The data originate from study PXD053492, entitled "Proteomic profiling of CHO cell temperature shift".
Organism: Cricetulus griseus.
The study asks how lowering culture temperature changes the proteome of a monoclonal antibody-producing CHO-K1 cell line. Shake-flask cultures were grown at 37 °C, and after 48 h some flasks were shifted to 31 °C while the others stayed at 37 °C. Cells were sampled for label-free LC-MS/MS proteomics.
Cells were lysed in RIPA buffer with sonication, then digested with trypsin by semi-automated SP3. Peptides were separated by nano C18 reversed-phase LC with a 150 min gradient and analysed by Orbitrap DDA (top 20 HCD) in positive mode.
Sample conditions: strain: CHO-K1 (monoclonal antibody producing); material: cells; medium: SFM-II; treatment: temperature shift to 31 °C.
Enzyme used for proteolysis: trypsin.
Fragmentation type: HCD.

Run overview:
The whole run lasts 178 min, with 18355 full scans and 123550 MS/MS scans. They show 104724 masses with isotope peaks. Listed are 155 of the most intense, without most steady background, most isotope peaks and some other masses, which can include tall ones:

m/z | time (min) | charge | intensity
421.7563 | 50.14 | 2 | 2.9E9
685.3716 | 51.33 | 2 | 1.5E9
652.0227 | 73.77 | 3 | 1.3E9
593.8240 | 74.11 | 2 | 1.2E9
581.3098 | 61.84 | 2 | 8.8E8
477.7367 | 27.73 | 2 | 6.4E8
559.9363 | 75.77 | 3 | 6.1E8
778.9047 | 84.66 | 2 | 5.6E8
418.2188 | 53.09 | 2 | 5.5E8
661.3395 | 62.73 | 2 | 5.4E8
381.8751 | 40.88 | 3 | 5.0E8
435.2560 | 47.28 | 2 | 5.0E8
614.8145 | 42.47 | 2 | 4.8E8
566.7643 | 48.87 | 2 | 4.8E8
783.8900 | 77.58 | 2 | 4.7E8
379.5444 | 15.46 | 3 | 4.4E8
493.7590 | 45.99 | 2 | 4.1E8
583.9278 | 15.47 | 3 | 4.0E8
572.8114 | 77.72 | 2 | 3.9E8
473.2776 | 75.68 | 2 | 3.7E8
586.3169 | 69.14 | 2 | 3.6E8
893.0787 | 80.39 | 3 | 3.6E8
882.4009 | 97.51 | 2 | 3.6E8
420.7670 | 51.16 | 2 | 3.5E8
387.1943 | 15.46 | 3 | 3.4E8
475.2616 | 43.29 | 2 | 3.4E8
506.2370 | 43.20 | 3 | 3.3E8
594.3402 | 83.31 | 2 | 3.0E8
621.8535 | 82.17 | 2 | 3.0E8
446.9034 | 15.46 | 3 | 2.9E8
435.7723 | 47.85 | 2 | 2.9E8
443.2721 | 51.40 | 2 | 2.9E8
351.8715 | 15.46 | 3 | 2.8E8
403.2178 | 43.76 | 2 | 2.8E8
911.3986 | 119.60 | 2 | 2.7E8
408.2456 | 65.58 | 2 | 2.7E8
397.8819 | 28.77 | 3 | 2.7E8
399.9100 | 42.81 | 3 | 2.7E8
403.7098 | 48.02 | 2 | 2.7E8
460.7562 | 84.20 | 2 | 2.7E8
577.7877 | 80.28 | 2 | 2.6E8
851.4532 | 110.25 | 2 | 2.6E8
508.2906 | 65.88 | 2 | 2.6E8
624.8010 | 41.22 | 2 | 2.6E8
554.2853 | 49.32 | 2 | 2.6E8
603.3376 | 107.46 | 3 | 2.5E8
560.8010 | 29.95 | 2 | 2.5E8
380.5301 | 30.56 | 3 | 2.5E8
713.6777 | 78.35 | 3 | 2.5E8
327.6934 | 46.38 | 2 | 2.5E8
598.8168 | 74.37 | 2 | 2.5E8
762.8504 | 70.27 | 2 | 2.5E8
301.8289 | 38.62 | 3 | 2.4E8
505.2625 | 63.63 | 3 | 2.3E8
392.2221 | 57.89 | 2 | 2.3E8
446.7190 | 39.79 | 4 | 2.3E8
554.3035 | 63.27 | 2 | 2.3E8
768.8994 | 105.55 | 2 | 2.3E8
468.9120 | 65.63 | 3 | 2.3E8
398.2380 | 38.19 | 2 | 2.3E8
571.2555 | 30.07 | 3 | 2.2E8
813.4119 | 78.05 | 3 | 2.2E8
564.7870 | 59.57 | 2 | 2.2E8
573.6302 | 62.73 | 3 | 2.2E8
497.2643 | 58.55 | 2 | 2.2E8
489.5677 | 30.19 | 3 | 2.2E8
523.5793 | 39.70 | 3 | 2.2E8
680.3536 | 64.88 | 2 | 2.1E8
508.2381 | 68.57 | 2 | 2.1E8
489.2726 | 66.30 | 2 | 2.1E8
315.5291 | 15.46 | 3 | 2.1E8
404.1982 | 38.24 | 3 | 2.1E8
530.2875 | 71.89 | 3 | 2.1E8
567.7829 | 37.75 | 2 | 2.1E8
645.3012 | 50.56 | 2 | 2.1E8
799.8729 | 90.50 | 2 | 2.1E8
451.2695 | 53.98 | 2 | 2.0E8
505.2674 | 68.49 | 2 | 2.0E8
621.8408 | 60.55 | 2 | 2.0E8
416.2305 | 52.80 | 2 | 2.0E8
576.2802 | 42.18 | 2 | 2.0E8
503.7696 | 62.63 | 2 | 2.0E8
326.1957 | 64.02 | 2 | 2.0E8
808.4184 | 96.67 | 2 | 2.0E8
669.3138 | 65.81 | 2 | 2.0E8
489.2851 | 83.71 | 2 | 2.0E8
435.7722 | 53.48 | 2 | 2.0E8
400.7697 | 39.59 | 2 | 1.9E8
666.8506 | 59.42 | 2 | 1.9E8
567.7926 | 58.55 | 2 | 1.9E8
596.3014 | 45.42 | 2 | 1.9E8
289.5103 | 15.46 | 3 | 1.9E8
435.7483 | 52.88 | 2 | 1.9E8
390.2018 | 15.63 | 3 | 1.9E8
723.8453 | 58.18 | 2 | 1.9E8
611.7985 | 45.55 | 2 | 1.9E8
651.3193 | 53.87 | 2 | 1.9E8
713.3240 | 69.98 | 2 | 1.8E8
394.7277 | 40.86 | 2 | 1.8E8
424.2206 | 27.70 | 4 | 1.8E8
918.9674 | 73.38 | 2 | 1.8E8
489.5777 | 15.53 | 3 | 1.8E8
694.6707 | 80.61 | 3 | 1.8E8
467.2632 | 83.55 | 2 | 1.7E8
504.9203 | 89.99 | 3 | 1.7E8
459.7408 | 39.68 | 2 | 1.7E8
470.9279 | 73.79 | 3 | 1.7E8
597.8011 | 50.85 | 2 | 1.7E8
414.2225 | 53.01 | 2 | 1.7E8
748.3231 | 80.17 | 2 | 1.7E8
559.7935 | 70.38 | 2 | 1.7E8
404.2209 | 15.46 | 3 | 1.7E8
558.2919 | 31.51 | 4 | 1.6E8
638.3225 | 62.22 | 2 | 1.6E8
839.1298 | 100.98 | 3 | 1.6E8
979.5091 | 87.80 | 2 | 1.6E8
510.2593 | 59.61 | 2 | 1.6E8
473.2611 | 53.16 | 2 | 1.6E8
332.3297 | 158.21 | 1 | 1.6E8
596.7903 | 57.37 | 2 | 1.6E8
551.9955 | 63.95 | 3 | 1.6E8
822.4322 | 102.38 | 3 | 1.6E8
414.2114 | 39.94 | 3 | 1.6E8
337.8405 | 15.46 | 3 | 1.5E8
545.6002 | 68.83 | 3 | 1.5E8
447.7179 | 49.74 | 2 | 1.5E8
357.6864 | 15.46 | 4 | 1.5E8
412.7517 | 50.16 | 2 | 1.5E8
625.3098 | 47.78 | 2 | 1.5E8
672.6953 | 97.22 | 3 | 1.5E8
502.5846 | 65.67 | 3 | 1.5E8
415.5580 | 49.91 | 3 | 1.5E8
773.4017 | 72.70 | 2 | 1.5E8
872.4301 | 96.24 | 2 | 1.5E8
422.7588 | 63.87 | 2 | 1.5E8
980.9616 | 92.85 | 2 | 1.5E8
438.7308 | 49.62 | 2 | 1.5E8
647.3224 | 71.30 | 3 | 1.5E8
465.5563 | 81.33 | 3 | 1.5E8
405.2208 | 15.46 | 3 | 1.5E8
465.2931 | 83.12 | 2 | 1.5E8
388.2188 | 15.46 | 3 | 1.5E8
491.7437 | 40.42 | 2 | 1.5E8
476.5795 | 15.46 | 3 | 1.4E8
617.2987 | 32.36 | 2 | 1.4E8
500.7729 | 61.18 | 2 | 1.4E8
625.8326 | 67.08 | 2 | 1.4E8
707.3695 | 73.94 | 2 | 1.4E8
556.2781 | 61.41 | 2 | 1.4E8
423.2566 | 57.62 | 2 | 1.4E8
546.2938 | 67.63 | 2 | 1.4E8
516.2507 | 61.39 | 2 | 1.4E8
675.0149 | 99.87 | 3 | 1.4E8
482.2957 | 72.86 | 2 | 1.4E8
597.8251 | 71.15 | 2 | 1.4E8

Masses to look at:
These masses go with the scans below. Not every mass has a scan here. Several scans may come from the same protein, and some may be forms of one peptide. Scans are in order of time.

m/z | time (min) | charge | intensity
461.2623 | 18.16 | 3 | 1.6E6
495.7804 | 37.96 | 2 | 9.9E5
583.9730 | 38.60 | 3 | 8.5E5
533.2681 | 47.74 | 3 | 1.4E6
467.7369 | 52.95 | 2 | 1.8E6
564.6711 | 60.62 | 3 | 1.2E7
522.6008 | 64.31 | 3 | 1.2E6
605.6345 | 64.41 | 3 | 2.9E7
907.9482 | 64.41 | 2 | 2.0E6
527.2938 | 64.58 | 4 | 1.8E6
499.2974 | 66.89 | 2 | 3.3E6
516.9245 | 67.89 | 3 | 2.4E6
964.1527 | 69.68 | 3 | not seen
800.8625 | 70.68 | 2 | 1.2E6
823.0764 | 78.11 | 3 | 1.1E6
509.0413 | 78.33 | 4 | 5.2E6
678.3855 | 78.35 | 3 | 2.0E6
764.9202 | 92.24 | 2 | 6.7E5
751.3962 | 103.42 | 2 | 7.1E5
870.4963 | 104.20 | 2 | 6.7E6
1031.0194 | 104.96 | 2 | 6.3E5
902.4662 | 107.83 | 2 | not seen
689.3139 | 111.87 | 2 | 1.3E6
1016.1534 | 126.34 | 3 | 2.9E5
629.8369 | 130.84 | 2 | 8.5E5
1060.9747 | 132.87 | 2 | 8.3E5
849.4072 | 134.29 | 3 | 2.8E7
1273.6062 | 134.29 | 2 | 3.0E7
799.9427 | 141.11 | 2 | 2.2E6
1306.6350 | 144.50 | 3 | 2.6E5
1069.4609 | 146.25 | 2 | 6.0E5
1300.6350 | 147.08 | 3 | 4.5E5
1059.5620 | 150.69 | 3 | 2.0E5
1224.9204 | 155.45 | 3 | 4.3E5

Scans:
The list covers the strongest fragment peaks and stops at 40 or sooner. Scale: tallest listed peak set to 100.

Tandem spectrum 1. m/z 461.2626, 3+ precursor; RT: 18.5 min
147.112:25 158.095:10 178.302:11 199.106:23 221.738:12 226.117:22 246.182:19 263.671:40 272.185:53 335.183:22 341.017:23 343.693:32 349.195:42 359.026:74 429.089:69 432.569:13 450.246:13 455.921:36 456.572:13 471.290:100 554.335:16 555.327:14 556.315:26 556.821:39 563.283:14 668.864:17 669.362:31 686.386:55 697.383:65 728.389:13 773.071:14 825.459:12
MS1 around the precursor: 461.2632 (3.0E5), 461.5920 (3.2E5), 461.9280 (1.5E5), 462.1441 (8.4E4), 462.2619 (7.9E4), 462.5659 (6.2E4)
Labelled peaks: no ion series assigned
Match: unidentified

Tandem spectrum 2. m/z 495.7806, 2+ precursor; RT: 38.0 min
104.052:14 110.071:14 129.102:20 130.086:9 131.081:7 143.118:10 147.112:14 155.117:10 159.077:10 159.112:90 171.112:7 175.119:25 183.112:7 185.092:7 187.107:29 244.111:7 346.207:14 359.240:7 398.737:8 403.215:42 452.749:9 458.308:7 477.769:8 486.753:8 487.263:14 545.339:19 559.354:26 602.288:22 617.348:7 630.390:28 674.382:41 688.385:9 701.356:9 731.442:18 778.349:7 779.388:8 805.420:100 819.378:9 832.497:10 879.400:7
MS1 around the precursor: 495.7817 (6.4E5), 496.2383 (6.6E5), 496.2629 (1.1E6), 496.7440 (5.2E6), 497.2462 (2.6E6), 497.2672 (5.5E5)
Labelled peaks:
175.119,y1 +R
359.240,y3 +LA
458.308,y4 +V
559.354,y5 +T
630.390,y6 +A
731.442,y7 +T
832.497,y8 +T
159.077,b2 +GT
131.081,a2
Match: GTTTATVLAR
Reliability: 99%
Protein: 60 kDa heat shock protein, mitochondrial (HSPD1, P18687)

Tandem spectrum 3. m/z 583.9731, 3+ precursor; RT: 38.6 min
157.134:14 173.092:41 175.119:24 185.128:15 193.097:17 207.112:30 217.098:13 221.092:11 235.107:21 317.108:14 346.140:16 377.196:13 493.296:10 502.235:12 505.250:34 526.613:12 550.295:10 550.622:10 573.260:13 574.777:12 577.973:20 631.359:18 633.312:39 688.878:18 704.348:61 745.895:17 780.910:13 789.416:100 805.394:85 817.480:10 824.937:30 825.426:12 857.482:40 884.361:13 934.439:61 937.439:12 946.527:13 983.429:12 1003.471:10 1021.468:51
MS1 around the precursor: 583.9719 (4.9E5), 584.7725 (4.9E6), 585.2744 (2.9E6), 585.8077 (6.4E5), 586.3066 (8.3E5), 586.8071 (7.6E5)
Labelled peaks:
857.482,y8
493.296,y9^2 +K
631.359,y11^2 +LY
688.878,y12^2 +D
745.895,y13^2 +N
789.416,y14^2 +S
526.613,y14^3
824.937,y15^2 +A
550.295,y15^3
173.092,b2 +TA
780.910,y14-NH3^2
577.973,precursor-H2O^3
317.108,internal SND
Match: TASNDLYKPLRAEGSK
Reliability: 90%
Protein: Programmed cell death 6-interacting protein (Pdcd6ip, A0A9J7FXQ8)
Probably co-isolated: FSETAQQAMR, charge 2, m/z 584.77; its peaks: y1 175.119, b2 235.107, y3 377.196, y4 505.250, y5 633.312, y6 704.348, y7 805.394, y8 934.439, y9 1021.468

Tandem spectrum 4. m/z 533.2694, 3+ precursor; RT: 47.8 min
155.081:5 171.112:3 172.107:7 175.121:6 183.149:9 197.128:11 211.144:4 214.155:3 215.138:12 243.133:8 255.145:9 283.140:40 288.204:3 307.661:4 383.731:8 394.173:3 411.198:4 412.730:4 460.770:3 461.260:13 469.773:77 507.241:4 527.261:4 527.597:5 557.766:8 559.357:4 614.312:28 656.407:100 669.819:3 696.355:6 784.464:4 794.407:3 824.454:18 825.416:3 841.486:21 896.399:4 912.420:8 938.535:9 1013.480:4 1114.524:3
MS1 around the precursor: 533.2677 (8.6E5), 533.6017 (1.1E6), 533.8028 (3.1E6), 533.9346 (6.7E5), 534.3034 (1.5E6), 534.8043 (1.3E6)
Labelled peaks:
696.355,y5
912.420,y7 +SE
1013.480,y8 +T
507.241,y8^2
1114.524,y9 +T
557.766,y9^2
614.312,y10^2 +I
669.819,y11-H2O^2
214.155,a2
527.261,precursor-H2O^3
527.597,precursor-NH3^3
Match: QLEITTSEYEKEK
Reliability: 85%
Protein: 60 kDa heat shock protein, mitochondrial (HSPD1, P18687)

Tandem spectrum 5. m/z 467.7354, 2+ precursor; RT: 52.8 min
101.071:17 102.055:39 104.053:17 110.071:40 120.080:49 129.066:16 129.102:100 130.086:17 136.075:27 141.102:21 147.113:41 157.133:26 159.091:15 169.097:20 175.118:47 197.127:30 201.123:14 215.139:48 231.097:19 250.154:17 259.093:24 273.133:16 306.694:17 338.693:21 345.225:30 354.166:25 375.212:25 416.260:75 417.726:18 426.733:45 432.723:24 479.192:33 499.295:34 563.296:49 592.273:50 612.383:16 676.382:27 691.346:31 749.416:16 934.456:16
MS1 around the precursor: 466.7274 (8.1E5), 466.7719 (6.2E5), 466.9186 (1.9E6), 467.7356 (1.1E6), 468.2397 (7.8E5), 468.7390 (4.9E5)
Labelled peaks:
175.118,y1 +R
345.225,y3 +AV
416.260,y4 +A
563.296,y5 +M(ox)
676.382,y6 +L
338.693,y6^2
259.093,b2 +EE
499.295,y5-CH4SO
612.383,y6-CH4SO
306.694,y6-CH4SO^2
354.166,b3-H2O
102.055,a1
231.097,a2
104.053,immonium M
Match: EELM(ox)AAVR
Reliability: 99%
Protein: 26S proteasome non-ATPase regulatory subunit 6 (Psmd6, G3HIS0)

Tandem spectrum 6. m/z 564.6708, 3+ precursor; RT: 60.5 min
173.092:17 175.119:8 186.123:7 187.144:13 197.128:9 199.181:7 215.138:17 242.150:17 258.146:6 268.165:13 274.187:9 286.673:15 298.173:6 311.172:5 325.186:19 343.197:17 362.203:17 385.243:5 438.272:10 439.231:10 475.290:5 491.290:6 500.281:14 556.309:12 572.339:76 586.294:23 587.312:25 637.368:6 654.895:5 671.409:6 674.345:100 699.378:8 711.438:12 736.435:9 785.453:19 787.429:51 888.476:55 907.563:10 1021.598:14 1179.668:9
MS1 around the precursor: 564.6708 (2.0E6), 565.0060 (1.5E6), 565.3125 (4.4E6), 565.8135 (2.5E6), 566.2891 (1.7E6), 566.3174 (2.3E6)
Labelled peaks:
362.203,y3 +SQK
475.290,y4 +I
572.339,y5 +P
286.673,y5^2
671.409,y6 +V
785.453,y7 +N
491.290,y9^2 +PV
1179.668,y11 +PT
173.092,b2 +AT
385.243,b4 +LV
711.438,b7 +KPT
907.563,b9 +PV
1021.598,b10 +N
258.146,y2-NH3
268.165,b3-H2O
298.173,internal TPV
311.172,internal PVN
Match: ATLVKPTPVNVPISQK
Reliability: 99%
Protein: Programmed cell death 6-interacting protein (Pdcd6ip, A0A9J7FXQ8)
Probably co-isolated: GALTLSSPEVR, charge 2, m/z 565.31; its peaks: y1 175.119, b3 242.150, y2 274.187, b4 343.197, y4 500.281, y5 587.312, y6 674.345, y7 787.429, y8 888.476

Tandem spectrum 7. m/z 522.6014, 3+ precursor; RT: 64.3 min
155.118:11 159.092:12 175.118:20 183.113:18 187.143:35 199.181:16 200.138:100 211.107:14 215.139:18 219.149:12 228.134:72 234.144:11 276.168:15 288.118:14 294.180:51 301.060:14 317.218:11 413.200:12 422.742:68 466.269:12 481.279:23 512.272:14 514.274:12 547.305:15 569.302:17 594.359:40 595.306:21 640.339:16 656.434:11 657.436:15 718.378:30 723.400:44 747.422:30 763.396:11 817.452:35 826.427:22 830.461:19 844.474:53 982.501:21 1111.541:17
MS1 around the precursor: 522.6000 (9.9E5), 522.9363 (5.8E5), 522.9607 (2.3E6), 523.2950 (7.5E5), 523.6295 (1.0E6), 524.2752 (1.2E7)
Labelled peaks:
317.218,y3 +LGK
569.302,y5 +HD
640.339,y6 +A
982.501,y9 +DVQ
1111.541,y10 +E
228.134,b2 +NL
211.107,b2-NH3
200.138,a2
Match: NLNLEDVQAHDLGK
Reliability: 90%
Protein: 60 kDa heat shock protein, mitochondrial (HSPD1, P18687)

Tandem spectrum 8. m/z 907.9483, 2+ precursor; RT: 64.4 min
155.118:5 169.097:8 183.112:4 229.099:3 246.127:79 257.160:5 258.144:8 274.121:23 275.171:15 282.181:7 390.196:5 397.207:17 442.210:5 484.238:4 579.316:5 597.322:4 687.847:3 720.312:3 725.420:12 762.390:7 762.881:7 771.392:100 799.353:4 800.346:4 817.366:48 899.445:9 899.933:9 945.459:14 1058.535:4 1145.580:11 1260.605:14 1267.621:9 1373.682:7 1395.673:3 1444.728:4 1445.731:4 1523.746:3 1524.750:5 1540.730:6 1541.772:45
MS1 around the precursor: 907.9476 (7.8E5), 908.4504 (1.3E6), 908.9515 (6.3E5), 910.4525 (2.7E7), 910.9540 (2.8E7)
Labelled peaks:
275.171,y2 +QK
390.196,y3 +D
720.312,y6 +SNE
817.366,y7 +P
945.459,y8 +K
1058.535,y9 +L
1145.580,y10 +S
1260.605,y11 +D
1373.682,y12 +L
1444.728,y13 +A
1541.772,y14 +P
771.392,y14^2
274.121,b2 +C(cam)I
442.210,b4 +PA
1540.730,b14
257.160,y2-H2O
258.144,y2-NH3
799.353,y7-H2O
800.346,y7-NH3
1523.746,y14-H2O
1524.750,y14-NH3
762.390,y14-H2O^2
762.881,y14-NH3^2
246.127,a2
899.445,precursor-NH3^2
169.097,internal PA
282.181,internal IPA
397.207,internal PALD
484.238,internal PALDS
597.322,internal PALDSL
1445.731,y13 13C
Match: C(cam)IPALDSLKPSNEDQK
Reliability: 99%
Protein: 60 kDa heat shock protein, mitochondrial (HSPD1, P18687)

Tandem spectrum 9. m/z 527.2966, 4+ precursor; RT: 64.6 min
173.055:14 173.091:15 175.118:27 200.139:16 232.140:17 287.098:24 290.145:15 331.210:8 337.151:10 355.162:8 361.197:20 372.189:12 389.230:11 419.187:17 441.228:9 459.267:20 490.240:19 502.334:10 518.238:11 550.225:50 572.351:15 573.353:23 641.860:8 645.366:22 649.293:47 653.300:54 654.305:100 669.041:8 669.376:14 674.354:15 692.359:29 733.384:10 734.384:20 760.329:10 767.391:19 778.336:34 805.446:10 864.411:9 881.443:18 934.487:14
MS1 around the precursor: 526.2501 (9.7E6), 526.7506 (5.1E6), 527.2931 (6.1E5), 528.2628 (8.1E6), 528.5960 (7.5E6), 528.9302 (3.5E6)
Labelled peaks:
175.118,y1 +R
502.334,y4 +TLL
641.860,y11^2
645.366,y17^3
669.041,y18^3 +A
173.091,b2 +TA
669.376,y18^3 13C
Match: TALGRPLDKHEGSLETLLR
Reliability: 90%
Protein: Programmed cell death 6-interacting protein (Pdcd6ip, A0A9J7FXQ8)

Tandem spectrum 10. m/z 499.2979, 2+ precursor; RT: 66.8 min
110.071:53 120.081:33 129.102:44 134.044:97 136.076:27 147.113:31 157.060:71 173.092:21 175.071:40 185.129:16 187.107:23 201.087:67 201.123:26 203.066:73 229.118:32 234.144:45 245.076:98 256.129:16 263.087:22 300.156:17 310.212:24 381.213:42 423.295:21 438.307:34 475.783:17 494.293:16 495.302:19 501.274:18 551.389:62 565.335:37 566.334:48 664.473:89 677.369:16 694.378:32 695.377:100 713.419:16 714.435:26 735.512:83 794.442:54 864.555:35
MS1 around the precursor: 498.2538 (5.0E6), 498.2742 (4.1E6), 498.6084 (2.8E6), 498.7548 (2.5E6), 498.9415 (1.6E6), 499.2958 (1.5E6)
Labelled peaks:
134.044,y1 +D
263.087,y2 +E
438.307,b4
551.389,b5 +I
664.473,b6 +I
735.512,b7 +A
864.555,b8 +E
245.076,y2-H2O
310.212,internal PLV
423.295,internal PLVI
Match: KPLVIIAED
Reliability: 99%
Protein: 60 kDa heat shock protein, mitochondrial (HSPD1, P18687)

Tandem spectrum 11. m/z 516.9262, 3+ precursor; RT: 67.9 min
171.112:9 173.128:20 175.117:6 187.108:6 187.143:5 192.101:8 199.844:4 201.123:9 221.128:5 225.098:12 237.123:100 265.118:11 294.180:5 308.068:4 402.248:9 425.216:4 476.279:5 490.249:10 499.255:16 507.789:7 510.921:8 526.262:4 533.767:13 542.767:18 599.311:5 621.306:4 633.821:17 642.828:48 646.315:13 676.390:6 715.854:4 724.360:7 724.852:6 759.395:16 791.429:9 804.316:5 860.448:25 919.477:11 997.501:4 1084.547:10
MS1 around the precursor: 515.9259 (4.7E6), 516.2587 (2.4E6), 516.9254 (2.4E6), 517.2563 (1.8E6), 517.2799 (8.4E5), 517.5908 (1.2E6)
Labelled peaks:
175.117,y1 +R
402.248,y3 +LN
646.315,y5 +ED
759.395,y6 +L
860.448,y7 +T
997.501,y8 +H
499.255,y8^2
1084.547,y9 +S
542.767,y9^2
599.311,y10^2 +I
642.828,y11^2 +S
724.360,y12^2 +Y
265.118,b2 +TY
490.249,y8-H2O^2
533.767,y9-H2O^2
633.821,y11-H2O^2
715.854,y12-NH3^2
237.123,a2
510.921,precursor-H2O^3
173.128,internal SI-CO
201.123,internal SI
225.098,internal SH
425.216,internal SISH
Match: TYSISHTLEDLNR
Reliability: 99%
Protein: UDP-glucuronosyltransferase (LOC100755423, G3IET7)

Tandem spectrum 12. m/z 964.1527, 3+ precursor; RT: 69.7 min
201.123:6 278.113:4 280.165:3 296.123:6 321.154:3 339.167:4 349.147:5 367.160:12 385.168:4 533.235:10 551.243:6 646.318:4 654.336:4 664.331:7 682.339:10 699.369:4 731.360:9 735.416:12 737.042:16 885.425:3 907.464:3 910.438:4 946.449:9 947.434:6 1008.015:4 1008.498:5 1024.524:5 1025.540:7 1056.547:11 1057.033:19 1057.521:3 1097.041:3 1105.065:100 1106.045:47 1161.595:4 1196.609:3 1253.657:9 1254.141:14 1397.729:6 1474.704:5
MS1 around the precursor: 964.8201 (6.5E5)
Labelled peaks:
735.416,y7
1397.729,y15
699.369,y15^2
1008.015,y21^2
1056.547,y22^2 +P
1105.065,y23^2 +P
1161.595,y24^2 +I
1253.657,y26^2 +PS
385.168,b4
682.339,b7 +PSI
1196.609,y25-NH3^2
296.123,b3-H2O
367.160,b4-H2O
551.243,b6-H2O
664.331,b7-H2O
201.123,internal SI
Match: EPSAPSIPPPAYQASPAGGHATAPPTPAPR
Reliability: 60%
Protein: Programmed cell death 6-interacting protein (Pdcd6ip, A0A9J7FXQ8), if the peptide is right

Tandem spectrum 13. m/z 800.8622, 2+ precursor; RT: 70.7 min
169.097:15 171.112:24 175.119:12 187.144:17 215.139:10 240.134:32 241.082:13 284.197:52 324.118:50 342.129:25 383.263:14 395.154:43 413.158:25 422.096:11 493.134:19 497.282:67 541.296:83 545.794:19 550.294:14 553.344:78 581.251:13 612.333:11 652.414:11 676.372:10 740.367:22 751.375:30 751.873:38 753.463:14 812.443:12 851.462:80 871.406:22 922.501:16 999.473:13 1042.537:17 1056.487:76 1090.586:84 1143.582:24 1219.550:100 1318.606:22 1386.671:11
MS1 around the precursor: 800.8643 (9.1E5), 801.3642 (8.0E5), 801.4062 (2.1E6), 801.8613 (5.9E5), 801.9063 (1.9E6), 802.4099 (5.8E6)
Labelled peaks: no ion series assigned
Match: no peptide assigned
A peptide near this m/z would explain some peaks: VALVYGQMNEPPGAR, charge 2, m/z 801.41; its peaks: b2 171.112, y1 175.119, b3 284.197, b4 383.263, y5 497.282, y7 740.367, y8 871.406, y9 999.473, y10 1056.487, y11 1219.550

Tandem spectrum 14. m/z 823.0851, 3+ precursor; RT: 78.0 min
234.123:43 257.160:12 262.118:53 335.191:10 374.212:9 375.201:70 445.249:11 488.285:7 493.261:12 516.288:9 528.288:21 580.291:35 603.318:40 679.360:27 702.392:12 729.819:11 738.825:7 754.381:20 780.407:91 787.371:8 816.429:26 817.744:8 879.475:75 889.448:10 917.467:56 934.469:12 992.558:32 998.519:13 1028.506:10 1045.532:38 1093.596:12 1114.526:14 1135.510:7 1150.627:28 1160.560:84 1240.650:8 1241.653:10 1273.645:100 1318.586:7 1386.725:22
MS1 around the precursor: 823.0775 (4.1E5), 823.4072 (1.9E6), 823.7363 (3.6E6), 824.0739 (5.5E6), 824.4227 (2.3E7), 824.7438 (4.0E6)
Labelled peaks:
1114.526,y9
998.519,b8
1240.650,b10 +LE
1093.596,b9-H2O
1241.653,b10 13C
Match: RIQEITEQLEITTSEYEKEK
Reliability: 60%
Protein: 60 kDa heat shock protein, mitochondrial (HSPD1, P18687), if the peptide is right

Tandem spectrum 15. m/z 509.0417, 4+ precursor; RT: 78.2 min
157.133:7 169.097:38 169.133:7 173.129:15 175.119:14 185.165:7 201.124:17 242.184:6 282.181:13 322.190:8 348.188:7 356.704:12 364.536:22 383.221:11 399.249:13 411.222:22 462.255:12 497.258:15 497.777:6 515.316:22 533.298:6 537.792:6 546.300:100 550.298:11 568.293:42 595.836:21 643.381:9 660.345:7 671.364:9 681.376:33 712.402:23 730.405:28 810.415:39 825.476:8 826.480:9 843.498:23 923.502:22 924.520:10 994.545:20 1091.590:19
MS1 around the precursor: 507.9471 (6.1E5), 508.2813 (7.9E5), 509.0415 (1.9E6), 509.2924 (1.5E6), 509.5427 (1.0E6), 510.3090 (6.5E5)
Labelled peaks:
175.119,y1 +R
383.221,y3 +AH
497.258,y4 +N
568.293,y5 +A
681.376,y6 +I
810.415,y7 +E
923.502,y8 +L
462.255,y8^2
994.545,y9 +A
497.777,y9^2
1091.590,y10 +P
546.300,y10^2
364.536,y10^3
595.836,y11^2 +V
242.184,b2 +KI
515.316,b5 +SSV
643.381,b6 +Q
322.190,b6^2
730.405,b7 +S
843.498,b8 +I
537.792,y10-NH3^2
712.402,b7-H2O
356.704,b7-H2O^2
825.476,b8-H2O
826.480,b8-NH3
169.097,internal PA
173.129,internal IS-CO
201.124,internal IS
282.181,internal PAL
411.222,internal PALE
Match: KISSVQSIVPALEIANAHR
Reliability: 99%
Protein: 60 kDa heat shock protein, mitochondrial (HSPD1, P18687)

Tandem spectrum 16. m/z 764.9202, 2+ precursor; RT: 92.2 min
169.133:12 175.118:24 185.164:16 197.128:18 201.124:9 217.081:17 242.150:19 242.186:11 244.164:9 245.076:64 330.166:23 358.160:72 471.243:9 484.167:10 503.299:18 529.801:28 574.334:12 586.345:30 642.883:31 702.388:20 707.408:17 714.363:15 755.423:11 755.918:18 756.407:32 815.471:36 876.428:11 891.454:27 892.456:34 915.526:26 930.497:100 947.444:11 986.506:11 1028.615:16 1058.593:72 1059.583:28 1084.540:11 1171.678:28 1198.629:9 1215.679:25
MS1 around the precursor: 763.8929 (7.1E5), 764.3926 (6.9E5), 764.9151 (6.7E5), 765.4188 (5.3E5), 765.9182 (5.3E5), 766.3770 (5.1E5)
Labelled peaks:
175.118,y1 +R
574.334,y5
702.388,y6 +Q
815.471,y7 +L
930.497,y8 +D
1058.593,y9 +K
529.801,y9^2
1171.678,y10 +L
586.345,y10^2
642.883,y11^2 +L
707.408,y12^2 +E
245.076,b2 +DE
358.160,b3 +L
471.243,b4 +L
714.363,b6 +KD
217.081,a2
330.166,a3
755.918,precursor-H2O^2
756.407,precursor-NH3^2
201.124,internal SI
242.150,internal LQ
242.186,internal LK
Match: DELLKDLQQSIAR
Reliability: 99%
Protein: Programmed cell death 6-interacting protein (Pdcd6ip, A0A9J7FXQ8)

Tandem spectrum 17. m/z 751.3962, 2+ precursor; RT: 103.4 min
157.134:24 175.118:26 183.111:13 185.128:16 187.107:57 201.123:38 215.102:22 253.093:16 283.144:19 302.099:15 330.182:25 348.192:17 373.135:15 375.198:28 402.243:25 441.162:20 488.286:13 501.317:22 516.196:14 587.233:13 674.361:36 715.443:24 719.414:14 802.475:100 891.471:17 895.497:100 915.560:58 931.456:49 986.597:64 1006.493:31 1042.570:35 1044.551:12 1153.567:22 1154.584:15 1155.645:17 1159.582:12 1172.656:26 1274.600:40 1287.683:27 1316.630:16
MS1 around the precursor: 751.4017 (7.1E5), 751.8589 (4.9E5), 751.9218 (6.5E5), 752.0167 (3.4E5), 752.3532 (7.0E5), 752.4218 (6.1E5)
Labelled peaks:
175.118,y1 +R
402.243,y3 +LN
501.317,y4 +V
715.443,y6 +TL
802.475,y7 +S
915.560,y8 +L
986.597,y9 +A
1172.656,y11 +GE
1287.683,y12 +D
215.102,b2 +DV
516.196,b5 +DGE
587.233,b6 +A
1155.645,y11-NH3
187.107,a2
157.134,internal AL-CO
183.111,internal LS-H2O
185.128,internal AL
201.123,internal LS
302.099,internal DGE
373.135,internal DGEA
Match: DVDGEALSTLVLNR
Reliability: 99%
Protein: 60 kDa heat shock protein, mitochondrial (HSPD1, P18687)

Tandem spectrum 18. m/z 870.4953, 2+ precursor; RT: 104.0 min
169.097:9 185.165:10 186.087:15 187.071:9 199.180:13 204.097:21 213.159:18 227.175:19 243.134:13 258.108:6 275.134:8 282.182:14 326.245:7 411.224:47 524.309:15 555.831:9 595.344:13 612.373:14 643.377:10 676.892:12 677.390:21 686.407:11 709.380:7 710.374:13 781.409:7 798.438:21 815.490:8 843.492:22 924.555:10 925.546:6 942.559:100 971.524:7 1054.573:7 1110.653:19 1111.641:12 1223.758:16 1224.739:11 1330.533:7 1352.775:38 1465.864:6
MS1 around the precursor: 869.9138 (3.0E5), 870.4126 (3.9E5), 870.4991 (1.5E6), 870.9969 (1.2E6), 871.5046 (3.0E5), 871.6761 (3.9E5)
Relative to scan 15, the neutral mass is about 293.16 Da lighter. Shared peaks include scan 15's b6 and b8. Moved by the same mass: scan 15's y4 to 204.097 (y2 here), y5 to 275.134 (y3 here), y10 to 798.438 (y8 here).
Labelled peaks:
204.097,y2 +NA
275.134,y3 +A
798.438,y8
643.377,b6
843.492,b8 +SI
942.559,b9 +V
1110.653,b11 +PA
555.831,b11^2
612.373,b12^2 +L
1352.775,b13 +E
676.892,b13^2
1465.864,b14 +I
186.087,y2-H2O
187.071,y2-NH3
258.108,y3-NH3
781.409,y8-NH3
924.555,b9-H2O
169.097,internal PA
185.165,internal IV-CO
213.159,internal IV
243.134,internal LE
282.182,internal PAL
411.224,internal PALE
524.309,internal PALEI
595.344,internal PALEIA
Match: KISSVQSIVPALEIANA
Reliability: 99%
Protein: 60 kDa heat shock protein, mitochondrial (HSPD1, P18687)

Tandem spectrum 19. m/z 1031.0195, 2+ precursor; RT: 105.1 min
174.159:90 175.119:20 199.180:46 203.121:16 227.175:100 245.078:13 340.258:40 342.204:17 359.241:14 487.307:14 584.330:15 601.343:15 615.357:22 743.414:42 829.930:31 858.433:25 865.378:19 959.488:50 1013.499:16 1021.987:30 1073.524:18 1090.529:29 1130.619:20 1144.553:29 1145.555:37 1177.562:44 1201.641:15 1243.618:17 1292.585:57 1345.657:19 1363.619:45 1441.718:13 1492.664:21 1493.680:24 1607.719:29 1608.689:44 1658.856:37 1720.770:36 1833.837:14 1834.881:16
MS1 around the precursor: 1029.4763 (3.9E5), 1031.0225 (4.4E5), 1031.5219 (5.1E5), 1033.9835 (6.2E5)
Labelled peaks:
175.119,y1 +R
359.241,y3 +AL
615.357,y5 +QQ
743.414,y7 +GA
858.433,y8 +D
959.488,y9 +T
1090.529,y10 +M
1177.562,y11 +S
1292.585,y12 +D
1363.619,y13 +A
1492.664,y14 +E
1720.770,y16 +LD
227.175,b2 +II
340.258,b3 +I
199.180,a2
245.078,internal DE
342.204,internal ILD
1493.680,y14 13C
Match: IIILDEADSMTDGAQQALR with an M+1 precursor
Reliability: 90%
Protein: Replication factor C subunit 2 (Rfc2, A0A9J7JIC1)

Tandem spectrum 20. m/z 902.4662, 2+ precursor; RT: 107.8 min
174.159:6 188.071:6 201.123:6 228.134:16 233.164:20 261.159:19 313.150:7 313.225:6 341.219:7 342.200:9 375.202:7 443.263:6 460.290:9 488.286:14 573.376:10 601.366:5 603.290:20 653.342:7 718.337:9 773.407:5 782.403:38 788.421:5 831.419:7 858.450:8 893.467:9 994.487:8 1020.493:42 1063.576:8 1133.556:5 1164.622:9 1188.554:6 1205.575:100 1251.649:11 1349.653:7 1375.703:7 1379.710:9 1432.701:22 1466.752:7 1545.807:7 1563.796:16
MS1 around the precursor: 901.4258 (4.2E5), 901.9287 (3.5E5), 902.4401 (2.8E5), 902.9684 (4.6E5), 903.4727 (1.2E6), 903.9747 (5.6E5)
Labelled peaks:
1020.493,y10
1349.653,y13 +SEI
788.421,y15^2 +LL
342.200,b3 +DLL
653.342,b6-H2O
201.123,a2
893.467,precursor-H2O^2
Match: DLLLSEIPSSTASLDSR
Reliability: 90%
Protein: Interleukin-1 receptor-associated kinase-like 2 (Irak2, G3GX41)

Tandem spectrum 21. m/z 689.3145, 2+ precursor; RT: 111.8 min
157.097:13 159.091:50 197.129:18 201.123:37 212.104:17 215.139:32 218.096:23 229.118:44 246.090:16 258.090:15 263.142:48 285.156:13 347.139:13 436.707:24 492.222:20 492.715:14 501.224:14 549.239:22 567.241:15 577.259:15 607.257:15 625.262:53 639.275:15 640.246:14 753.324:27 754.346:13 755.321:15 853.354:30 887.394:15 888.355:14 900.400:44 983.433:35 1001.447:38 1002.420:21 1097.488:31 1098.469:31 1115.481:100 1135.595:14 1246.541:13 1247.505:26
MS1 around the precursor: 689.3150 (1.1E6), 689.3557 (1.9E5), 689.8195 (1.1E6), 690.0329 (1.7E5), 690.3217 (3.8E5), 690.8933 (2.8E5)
Labelled peaks:
263.142,y2 +ML
229.118,b2 +LD
753.324,b6
900.400,b7 +F
1001.447,b8 +T
501.224,b8^2
1115.481,b9 +N
1246.541,b10 +M
1247.505,y10-NH3
983.433,b8-H2O
492.222,b8-H2O^2
492.715,b8-NH3^2
1097.488,b9-H2O
1098.469,b9-NH3
549.239,b9-H2O^2
201.123,a2
218.096,internal NM-CO
246.090,internal NM
347.139,internal TNM
159.091,immonium W
Match: LDWSHNFTNML
Reliability: 99%
Protein: Citrate synthase (Cs, A0A9J7F5P3)

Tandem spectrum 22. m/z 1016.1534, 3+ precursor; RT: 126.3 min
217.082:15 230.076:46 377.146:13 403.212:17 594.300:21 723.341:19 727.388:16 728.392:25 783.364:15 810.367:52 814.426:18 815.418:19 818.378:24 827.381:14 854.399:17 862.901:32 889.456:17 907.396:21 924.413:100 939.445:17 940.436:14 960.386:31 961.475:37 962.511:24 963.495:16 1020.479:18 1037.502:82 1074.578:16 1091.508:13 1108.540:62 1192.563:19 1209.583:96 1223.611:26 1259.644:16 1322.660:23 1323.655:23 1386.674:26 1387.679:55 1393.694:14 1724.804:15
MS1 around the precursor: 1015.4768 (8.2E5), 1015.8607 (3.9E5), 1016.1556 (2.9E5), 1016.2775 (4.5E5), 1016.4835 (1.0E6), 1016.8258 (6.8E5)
Labelled peaks:
594.300,y5
723.341,y6 +E
810.367,y7 +S
924.413,y8 +N
1037.502,y9 +L
1108.540,y10 +A
1209.583,y11 +T
1322.660,y12 +I
1393.694,y13 +A
230.076,b2 +DN
377.146,b3 +F
939.445,b8
827.381,b15^2
1724.804,b16 +A
862.901,b16^2
907.396,y8-NH3
1020.479,y9-NH3
1091.508,y10-NH3
1192.563,y11-NH3
783.364,b14-NH3^2
818.378,b15-H2O^2
854.399,b16-NH3^2
961.475,b18-NH3^2
217.082,internal SE
1323.655,y12 13C
Match: DNFPTNLHPMSQLSAAITALNSESNFAR
Reliability: 90%
Protein: Citrate synthase (Cs, A0A9J7F5P3)

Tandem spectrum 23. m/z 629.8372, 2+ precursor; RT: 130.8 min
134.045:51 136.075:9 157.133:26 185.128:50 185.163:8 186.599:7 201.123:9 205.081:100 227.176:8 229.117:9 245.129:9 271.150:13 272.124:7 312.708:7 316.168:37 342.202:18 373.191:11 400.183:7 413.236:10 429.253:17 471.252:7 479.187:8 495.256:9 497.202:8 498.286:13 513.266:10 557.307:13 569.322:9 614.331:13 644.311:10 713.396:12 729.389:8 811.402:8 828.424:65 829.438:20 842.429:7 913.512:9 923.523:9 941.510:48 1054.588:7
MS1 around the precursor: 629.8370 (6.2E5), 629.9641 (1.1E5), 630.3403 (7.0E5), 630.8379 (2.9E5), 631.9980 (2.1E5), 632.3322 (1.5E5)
Labelled peaks:
134.045,y1 +D
205.081,y2 +A
185.128,b2 +AL
316.168,b3 +M
429.253,b4 +L
557.307,b5 +Q
614.331,b6 +G
713.396,b7 +V
828.424,b8 +D
941.510,b9 +L
1054.588,b10 +L
413.236,y4-H2O
811.402,b8-NH3
157.133,a2
913.512,a9
201.123,internal DL-CO
227.176,internal LL
229.117,internal DL
245.129,internal LM
272.124,internal GVD
342.202,internal DLL
373.191,internal MLQ
400.183,internal QGVD
Match: ALMLQGVDLLAD
Reliability: 99%
Protein: 60 kDa heat shock protein, mitochondrial (HSPD1, P18687)

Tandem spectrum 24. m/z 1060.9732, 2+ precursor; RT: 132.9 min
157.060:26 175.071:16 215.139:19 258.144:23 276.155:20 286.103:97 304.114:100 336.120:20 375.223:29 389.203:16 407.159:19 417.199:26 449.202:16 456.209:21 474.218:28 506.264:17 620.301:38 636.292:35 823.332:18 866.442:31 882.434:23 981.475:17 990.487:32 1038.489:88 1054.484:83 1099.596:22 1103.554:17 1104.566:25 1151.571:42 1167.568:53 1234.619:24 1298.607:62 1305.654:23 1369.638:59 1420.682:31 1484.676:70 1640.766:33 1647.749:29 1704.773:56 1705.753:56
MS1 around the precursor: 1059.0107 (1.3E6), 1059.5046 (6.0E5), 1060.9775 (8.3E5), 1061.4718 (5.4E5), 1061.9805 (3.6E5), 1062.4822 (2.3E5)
Labelled peaks:
276.155,y2 +EK
375.223,y3 +V
506.264,y4 +M
620.301,y5 +N
866.442,y7 +FV
981.475,y8 +D
1038.489,y9 +G
1151.571,y10 +L
1298.607,y11 +M(ox)
1369.638,y12 +A
1484.676,y13 +D
1647.749,y14 +Y
1704.773,y15 +G
175.071,b2 +SS
304.114,b3 +E
417.199,b4 +I
474.218,b5 +G
258.144,y2-H2O
1234.619,y11-CH4SO
1305.654,y12-CH4SO
1420.682,y13-CH4SO
1640.766,y15-CH4SO
157.060,b2-H2O
286.103,b3-H2O
456.209,b5-H2O
389.203,a4
336.120,internal GYD
449.202,internal IGYD
Match: SSEIGYDAM(ox)LGDFVNMVEK
Reliability: 99%
Protein: 60 kDa heat shock protein, mitochondrial (HSPD1, P18687)

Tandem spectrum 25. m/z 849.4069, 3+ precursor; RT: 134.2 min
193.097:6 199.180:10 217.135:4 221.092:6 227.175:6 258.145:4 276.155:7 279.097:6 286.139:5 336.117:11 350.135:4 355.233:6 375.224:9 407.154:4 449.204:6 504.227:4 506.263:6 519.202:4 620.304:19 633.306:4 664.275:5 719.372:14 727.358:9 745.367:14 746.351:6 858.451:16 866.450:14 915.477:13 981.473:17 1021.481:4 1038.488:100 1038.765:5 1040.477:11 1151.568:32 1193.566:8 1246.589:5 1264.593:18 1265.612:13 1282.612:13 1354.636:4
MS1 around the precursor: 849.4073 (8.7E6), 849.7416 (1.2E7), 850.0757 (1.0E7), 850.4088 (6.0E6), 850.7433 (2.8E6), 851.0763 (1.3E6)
Relative to scan 24, this peptide measures about 425.27 Da heavier. Shared peaks include that scan's y2, y3, y4, y5, y7, y8, y9 and y10.
Labelled peaks:
276.155,y2 +EK
375.224,y3 +V
506.263,y4 +M
620.304,y5 +N
719.372,y6 +V
866.450,y7 +F
981.473,y8 +D
1038.488,y9 +G
1151.568,y10 +L
1282.612,y11 +M
227.175,b2 +IL
355.233,b3 +Q
745.367,b7
858.451,b8 +I
915.477,b9 +G
1193.566,b11 +YD
1264.593,b12 +A
258.145,y2-H2O
633.306,y11-NH3^2
727.358,b7-H2O
1246.589,b12-H2O
199.180,a2
193.097,internal GY-CO
221.092,internal GY
279.097,internal YD
286.139,internal LGD
336.117,internal GYD
350.135,internal YDA
407.154,internal GYDA
449.204,internal IGYD
Match: ILQSSSEIGYDAMLGDFVNMVEK
Reliability: 99%
Protein: 60 kDa heat shock protein, mitochondrial (HSPD1, P18687)

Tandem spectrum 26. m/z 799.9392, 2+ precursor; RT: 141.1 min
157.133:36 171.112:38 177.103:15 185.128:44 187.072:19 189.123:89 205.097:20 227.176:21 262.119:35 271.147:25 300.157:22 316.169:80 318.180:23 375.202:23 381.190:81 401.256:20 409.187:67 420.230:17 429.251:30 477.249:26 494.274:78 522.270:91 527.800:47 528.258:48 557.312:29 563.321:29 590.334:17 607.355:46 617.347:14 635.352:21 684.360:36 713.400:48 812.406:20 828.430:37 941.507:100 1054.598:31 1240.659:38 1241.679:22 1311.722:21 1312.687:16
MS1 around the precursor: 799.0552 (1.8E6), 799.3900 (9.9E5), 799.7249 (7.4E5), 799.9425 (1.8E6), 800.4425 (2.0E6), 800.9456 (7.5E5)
Against scan 23, this peptide measures about 340.20 Da heavier. Recurring here: that scan's b2, b3, b4, b5, b7, b8, b9 and b10.
Labelled peaks:
189.123,y2 +AV
185.128,b2 +AL
316.169,b3 +M
429.251,b4 +L
557.312,b5 +Q
713.400,b7 +GV
828.430,b8 +D
941.507,b9 +L
1054.598,b10 +L
1240.659,b12 +AD
171.112,y2-H2O
157.133,a2
401.256,a4
300.157,internal LAD
Match: ALMLQGVDLLADAVAV
Reliability: 99%
Protein: 60 kDa heat shock protein, mitochondrial (HSPD1, P18687)

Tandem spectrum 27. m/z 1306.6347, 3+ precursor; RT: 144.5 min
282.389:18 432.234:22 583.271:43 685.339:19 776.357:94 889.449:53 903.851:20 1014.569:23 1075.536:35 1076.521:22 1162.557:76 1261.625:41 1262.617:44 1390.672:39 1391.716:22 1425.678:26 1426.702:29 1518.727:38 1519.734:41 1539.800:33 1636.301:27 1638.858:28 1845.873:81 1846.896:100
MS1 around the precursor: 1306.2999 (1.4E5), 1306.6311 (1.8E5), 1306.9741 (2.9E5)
Labelled peaks:
432.234,y3 +WAR
776.357,y6 +SQE
889.449,y7 +L
1075.536,y8 +W
1162.557,y9 +S
1261.625,y10 +V
1518.727,y12 +EQ
1845.873,y15 +PTE
583.271,b6
1519.734,y12 13C
Match: GGEEPLPEGLFWLLVTGQM(ox)PTEEQVSWLSQEWAR with an M+2 precursor
Reliability: 85%
Protein: Citrate synthase (Cs, A0A9J7F5P3)

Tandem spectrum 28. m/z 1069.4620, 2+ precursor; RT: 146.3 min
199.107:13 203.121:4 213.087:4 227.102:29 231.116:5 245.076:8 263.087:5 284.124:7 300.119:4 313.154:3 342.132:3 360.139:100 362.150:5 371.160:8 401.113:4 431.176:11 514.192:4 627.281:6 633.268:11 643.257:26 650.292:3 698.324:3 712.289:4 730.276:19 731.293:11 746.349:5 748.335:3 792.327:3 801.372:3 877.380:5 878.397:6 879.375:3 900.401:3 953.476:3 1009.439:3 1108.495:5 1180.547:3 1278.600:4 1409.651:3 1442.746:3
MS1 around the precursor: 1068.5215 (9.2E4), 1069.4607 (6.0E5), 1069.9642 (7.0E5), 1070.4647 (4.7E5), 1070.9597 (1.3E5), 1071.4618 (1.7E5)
Labelled peaks:
263.087,y2 +ED
360.139,y3 +P
431.176,y4 +A
643.257,y6 +PD
730.276,y7 +S
900.401,y9 +GL
231.116,b2 +MV
362.150,b3 +M
879.375,b7
245.076,y2-H2O
342.132,y3-H2O
712.289,y7-H2O
203.121,a2
199.107,internal PE-CO
213.087,internal PD
227.102,internal PE
284.124,internal PDA
300.119,internal SPD
633.268,internal PSWFD
746.349,internal PSWFDL
Match: MVMPSWFDLMGLSPDAPED
Reliability: 99%
Protein: palmitoyl-protein hydrolase (LOC100759021, A0A3L7I8J4)

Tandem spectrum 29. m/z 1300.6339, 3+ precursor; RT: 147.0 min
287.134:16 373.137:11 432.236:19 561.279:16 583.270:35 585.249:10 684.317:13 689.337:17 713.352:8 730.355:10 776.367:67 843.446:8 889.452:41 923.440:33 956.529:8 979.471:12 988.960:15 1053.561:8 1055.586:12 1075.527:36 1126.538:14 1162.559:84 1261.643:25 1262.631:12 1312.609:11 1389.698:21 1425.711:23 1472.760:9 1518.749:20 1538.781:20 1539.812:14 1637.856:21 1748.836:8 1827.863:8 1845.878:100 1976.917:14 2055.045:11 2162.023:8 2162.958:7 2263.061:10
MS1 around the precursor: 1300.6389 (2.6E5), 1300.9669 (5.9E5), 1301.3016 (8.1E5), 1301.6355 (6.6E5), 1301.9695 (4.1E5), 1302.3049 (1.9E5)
Labelled peaks:
432.236,y3 +WAR
561.279,y4 +E
689.337,y5 +Q
776.367,y6 +S
889.452,y7 +L
1075.527,y8 +W
1162.559,y9 +S
1261.643,y10 +V
1389.698,y11 +Q
1518.749,y12 +E
1748.836,y14 +TE
1845.878,y15 +P
923.440,y15^2
1976.917,y16 +M
988.960,y16^2
2162.023,y18 +GQ
2263.061,y19 +T
1262.631,y32^3
373.137,b4
583.270,b6 +PL
979.471,b10
1126.538,b11 +F
1312.609,b12 +W
1425.711,b13 +L
1538.781,b14 +L
1637.856,b15 +V
2055.045,b19
1827.863,y15-H2O
287.134,internal TGQ
585.249,internal PTEEQ
684.317,internal PTEEQV
730.355,internal PEGLFW
Match: GGEEPLPEGLFWLLVTGQMPTEEQVSWLSQEWAR
Reliability: 99%
Protein: Citrate synthase (Cs, A0A9J7F5P3)

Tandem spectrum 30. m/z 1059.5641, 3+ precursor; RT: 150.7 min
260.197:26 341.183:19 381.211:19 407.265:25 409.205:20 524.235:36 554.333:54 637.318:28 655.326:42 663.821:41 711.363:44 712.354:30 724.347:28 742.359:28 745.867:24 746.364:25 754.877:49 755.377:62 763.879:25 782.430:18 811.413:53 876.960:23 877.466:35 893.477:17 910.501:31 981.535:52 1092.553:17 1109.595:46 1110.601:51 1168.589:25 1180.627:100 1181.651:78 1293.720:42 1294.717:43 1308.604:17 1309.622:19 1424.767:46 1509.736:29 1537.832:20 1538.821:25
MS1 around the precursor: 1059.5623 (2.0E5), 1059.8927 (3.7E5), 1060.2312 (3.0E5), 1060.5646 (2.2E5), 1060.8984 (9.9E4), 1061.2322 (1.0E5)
Labelled peaks:
260.197,y2 +LK
407.265,y3 +F
554.333,y4 +F
782.430,y6 +EV
910.501,y7 +Q
981.535,y8 +A
1109.595,y9 +Q
1180.627,y10 +A
1293.720,y11 +L
1424.767,y12 +M
1537.832,y13 +I
655.326,b6
742.359,b7 +S
1168.589,b11
893.477,y7-NH3
1092.553,y9-NH3
409.205,b4-H2O
524.235,b5-H2O
637.318,b6-H2O
724.347,b7-H2O
1110.601,y9 13C
1294.717,y11 13C
Match: EPTVDISPETVGTLSLIMLAQAQEVFFLK
Reliability: 99%
Protein: Programmed cell death 6-interacting protein (Pdcd6ip, A0A9J7FXQ8)

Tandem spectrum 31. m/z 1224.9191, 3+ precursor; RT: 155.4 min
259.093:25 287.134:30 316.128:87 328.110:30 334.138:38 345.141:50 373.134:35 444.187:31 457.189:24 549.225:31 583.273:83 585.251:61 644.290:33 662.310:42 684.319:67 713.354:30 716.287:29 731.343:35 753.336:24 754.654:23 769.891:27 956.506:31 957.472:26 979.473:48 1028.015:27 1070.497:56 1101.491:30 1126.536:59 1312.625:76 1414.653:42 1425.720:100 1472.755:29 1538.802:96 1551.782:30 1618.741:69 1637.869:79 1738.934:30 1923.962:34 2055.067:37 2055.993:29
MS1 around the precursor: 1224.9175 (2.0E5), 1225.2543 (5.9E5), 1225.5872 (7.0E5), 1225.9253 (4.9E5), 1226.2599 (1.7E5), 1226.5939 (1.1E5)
Compared with scan 29, this peptide measures about 227.14 Da lighter. Recurring here: scan 29's b6, b10, b11, b12, b13, b14, b15 and b19. Moved by the same mass: that scan's y4 to 334.138 (y2 here), y6 to 549.225 (y4 here), y7 to 662.310 (y5 here), y15 to 1618.741 (y13 here).
Labelled peaks:
334.138,y2 +EW
549.225,y4 +SQ
662.310,y5 +L
1618.741,y13
373.134,b4
583.273,b6 +PL
979.473,b10
1126.536,b11 +F
1312.625,b12 +W
1425.720,b13 +L
1538.802,b14 +L
1637.869,b15 +V
1738.934,b16 +T
1923.962,b18 +GQ
2055.067,b19 +M
316.128,y2-H2O
444.187,y3-H2O
345.141,a4
259.093,internal EE
287.134,internal TGQ
585.251,internal PTEEQ
684.319,internal PTEEQV
Match: GGEEPLPEGLFWLLVTGQMPTEEQVSWLSQEW
Reliability: 90%
Protein: Citrate synthase (Cs, A0A9J7F5P3)

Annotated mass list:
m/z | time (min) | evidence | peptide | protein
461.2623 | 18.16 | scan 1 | unknown | -
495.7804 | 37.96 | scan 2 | GTTTATVLAR | HSPD1
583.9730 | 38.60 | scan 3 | TASNDLYKPLRAEGSK | Pdcd6ip
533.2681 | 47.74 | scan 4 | QLEITTSEYEKEK | HSPD1
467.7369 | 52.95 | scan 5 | EELM(ox)AAVR | Psmd6
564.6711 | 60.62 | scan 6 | ATLVKPTPVNVPISQK | Pdcd6ip
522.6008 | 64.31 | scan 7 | NLNLEDVQAHDLGK | HSPD1
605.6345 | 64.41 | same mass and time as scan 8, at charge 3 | C(cam)IPALDSLKPSNEDQK | HSPD1
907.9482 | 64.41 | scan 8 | C(cam)IPALDSLKPSNEDQK | HSPD1
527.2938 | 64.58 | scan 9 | TALGRPLDKHEGSLETLLR | Pdcd6ip
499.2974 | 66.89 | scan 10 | KPLVIIAED | HSPD1
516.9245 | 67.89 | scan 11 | TYSISHTLEDLNR | UDP-glucuronosyltransferase (G3IET7)
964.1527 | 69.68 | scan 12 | EPSAPSIPPPAYQASPAGGHATAPPTPAPR (uncertain) | Pdcd6ip, if the peptide is right
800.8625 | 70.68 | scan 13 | unknown | -
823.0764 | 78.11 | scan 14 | RIQEITEQLEITTSEYEKEK (uncertain) | HSPD1, if the peptide is right
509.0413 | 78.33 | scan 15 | KISSVQSIVPALEIANAHR | HSPD1
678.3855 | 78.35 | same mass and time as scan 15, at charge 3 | KISSVQSIVPALEIANAHR | HSPD1
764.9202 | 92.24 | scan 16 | DELLKDLQQSIAR | Pdcd6ip
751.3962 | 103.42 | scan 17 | DVDGEALSTLVLNR | HSPD1
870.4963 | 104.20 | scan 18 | KISSVQSIVPALEIANA | HSPD1
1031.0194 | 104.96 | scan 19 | IIILDEADSMTDGAQQALR with an M+1 precursor | Rfc2
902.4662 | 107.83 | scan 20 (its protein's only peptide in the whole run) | DLLLSEIPSSTASLDSR | Irak2 (rests on one peptide)
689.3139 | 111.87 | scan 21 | LDWSHNFTNML | Citrate synthase (A0A9J7F5P3)
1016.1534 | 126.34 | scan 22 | DNFPTNLHPMSQLSAAITALNSESNFAR | Citrate synthase (A0A9J7F5P3)
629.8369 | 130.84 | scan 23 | ALMLQGVDLLAD | HSPD1
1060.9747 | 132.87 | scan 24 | SSEIGYDAM(ox)LGDFVNMVEK | HSPD1
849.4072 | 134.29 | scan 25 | ILQSSSEIGYDAMLGDFVNMVEK | HSPD1
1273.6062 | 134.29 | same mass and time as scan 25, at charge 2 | ILQSSSEIGYDAMLGDFVNMVEK | HSPD1
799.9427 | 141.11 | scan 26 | ALMLQGVDLLADAVAV | HSPD1
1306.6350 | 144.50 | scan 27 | GGEEPLPEGLFWLLVTGQM(ox)PTEEQVSWLSQEWAR with an M+2 precursor | Citrate synthase (A0A9J7F5P3)
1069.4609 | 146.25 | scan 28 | MVMPSWFDLMGLSPDAPED | palmitoyl-protein hydrolase (A0A3L7I8J4)
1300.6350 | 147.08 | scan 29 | GGEEPLPEGLFWLLVTGQMPTEEQVSWLSQEWAR | Citrate synthase (A0A9J7F5P3)
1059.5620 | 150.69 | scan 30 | EPTVDISPETVGTLSLIMLAQAQEVFFLK | Pdcd6ip
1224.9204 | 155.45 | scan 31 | GGEEPLPEGLFWLLVTGQMPTEEQVSWLSQEW | Citrate synthase (A0A9J7F5P3)

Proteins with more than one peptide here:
- Scans 2, 4, 7, 8, 10, 15, 17, 18, 23, 24, 25 and 26: 12 peptides of 60 kDa heat shock protein, mitochondrial (HSPD1, P18687). These scans cover residues 38-53, 112-121, 250-290, 331-344, 377-389, 447-462 and 494-516 of its 573 residues. Scan 14 may belong here too.
- Scans 3, 6, 9, 16 and 30: 5 peptides of Programmed cell death 6-interacting protein (Pdcd6ip, A0A9J7FXQ8). These scans cover residues 52-70, 174-202, 340-355, 484-499 and 708-720 of its 872 residues. Scan 12 may belong here too.
- Scans 21, 22, 27, 29 and 31: 4 peptides of Citrate synthase (Cs, A0A9J7F5P3). These scans cover residues 110-143, 156-183 and 234-244 of its 466 residues.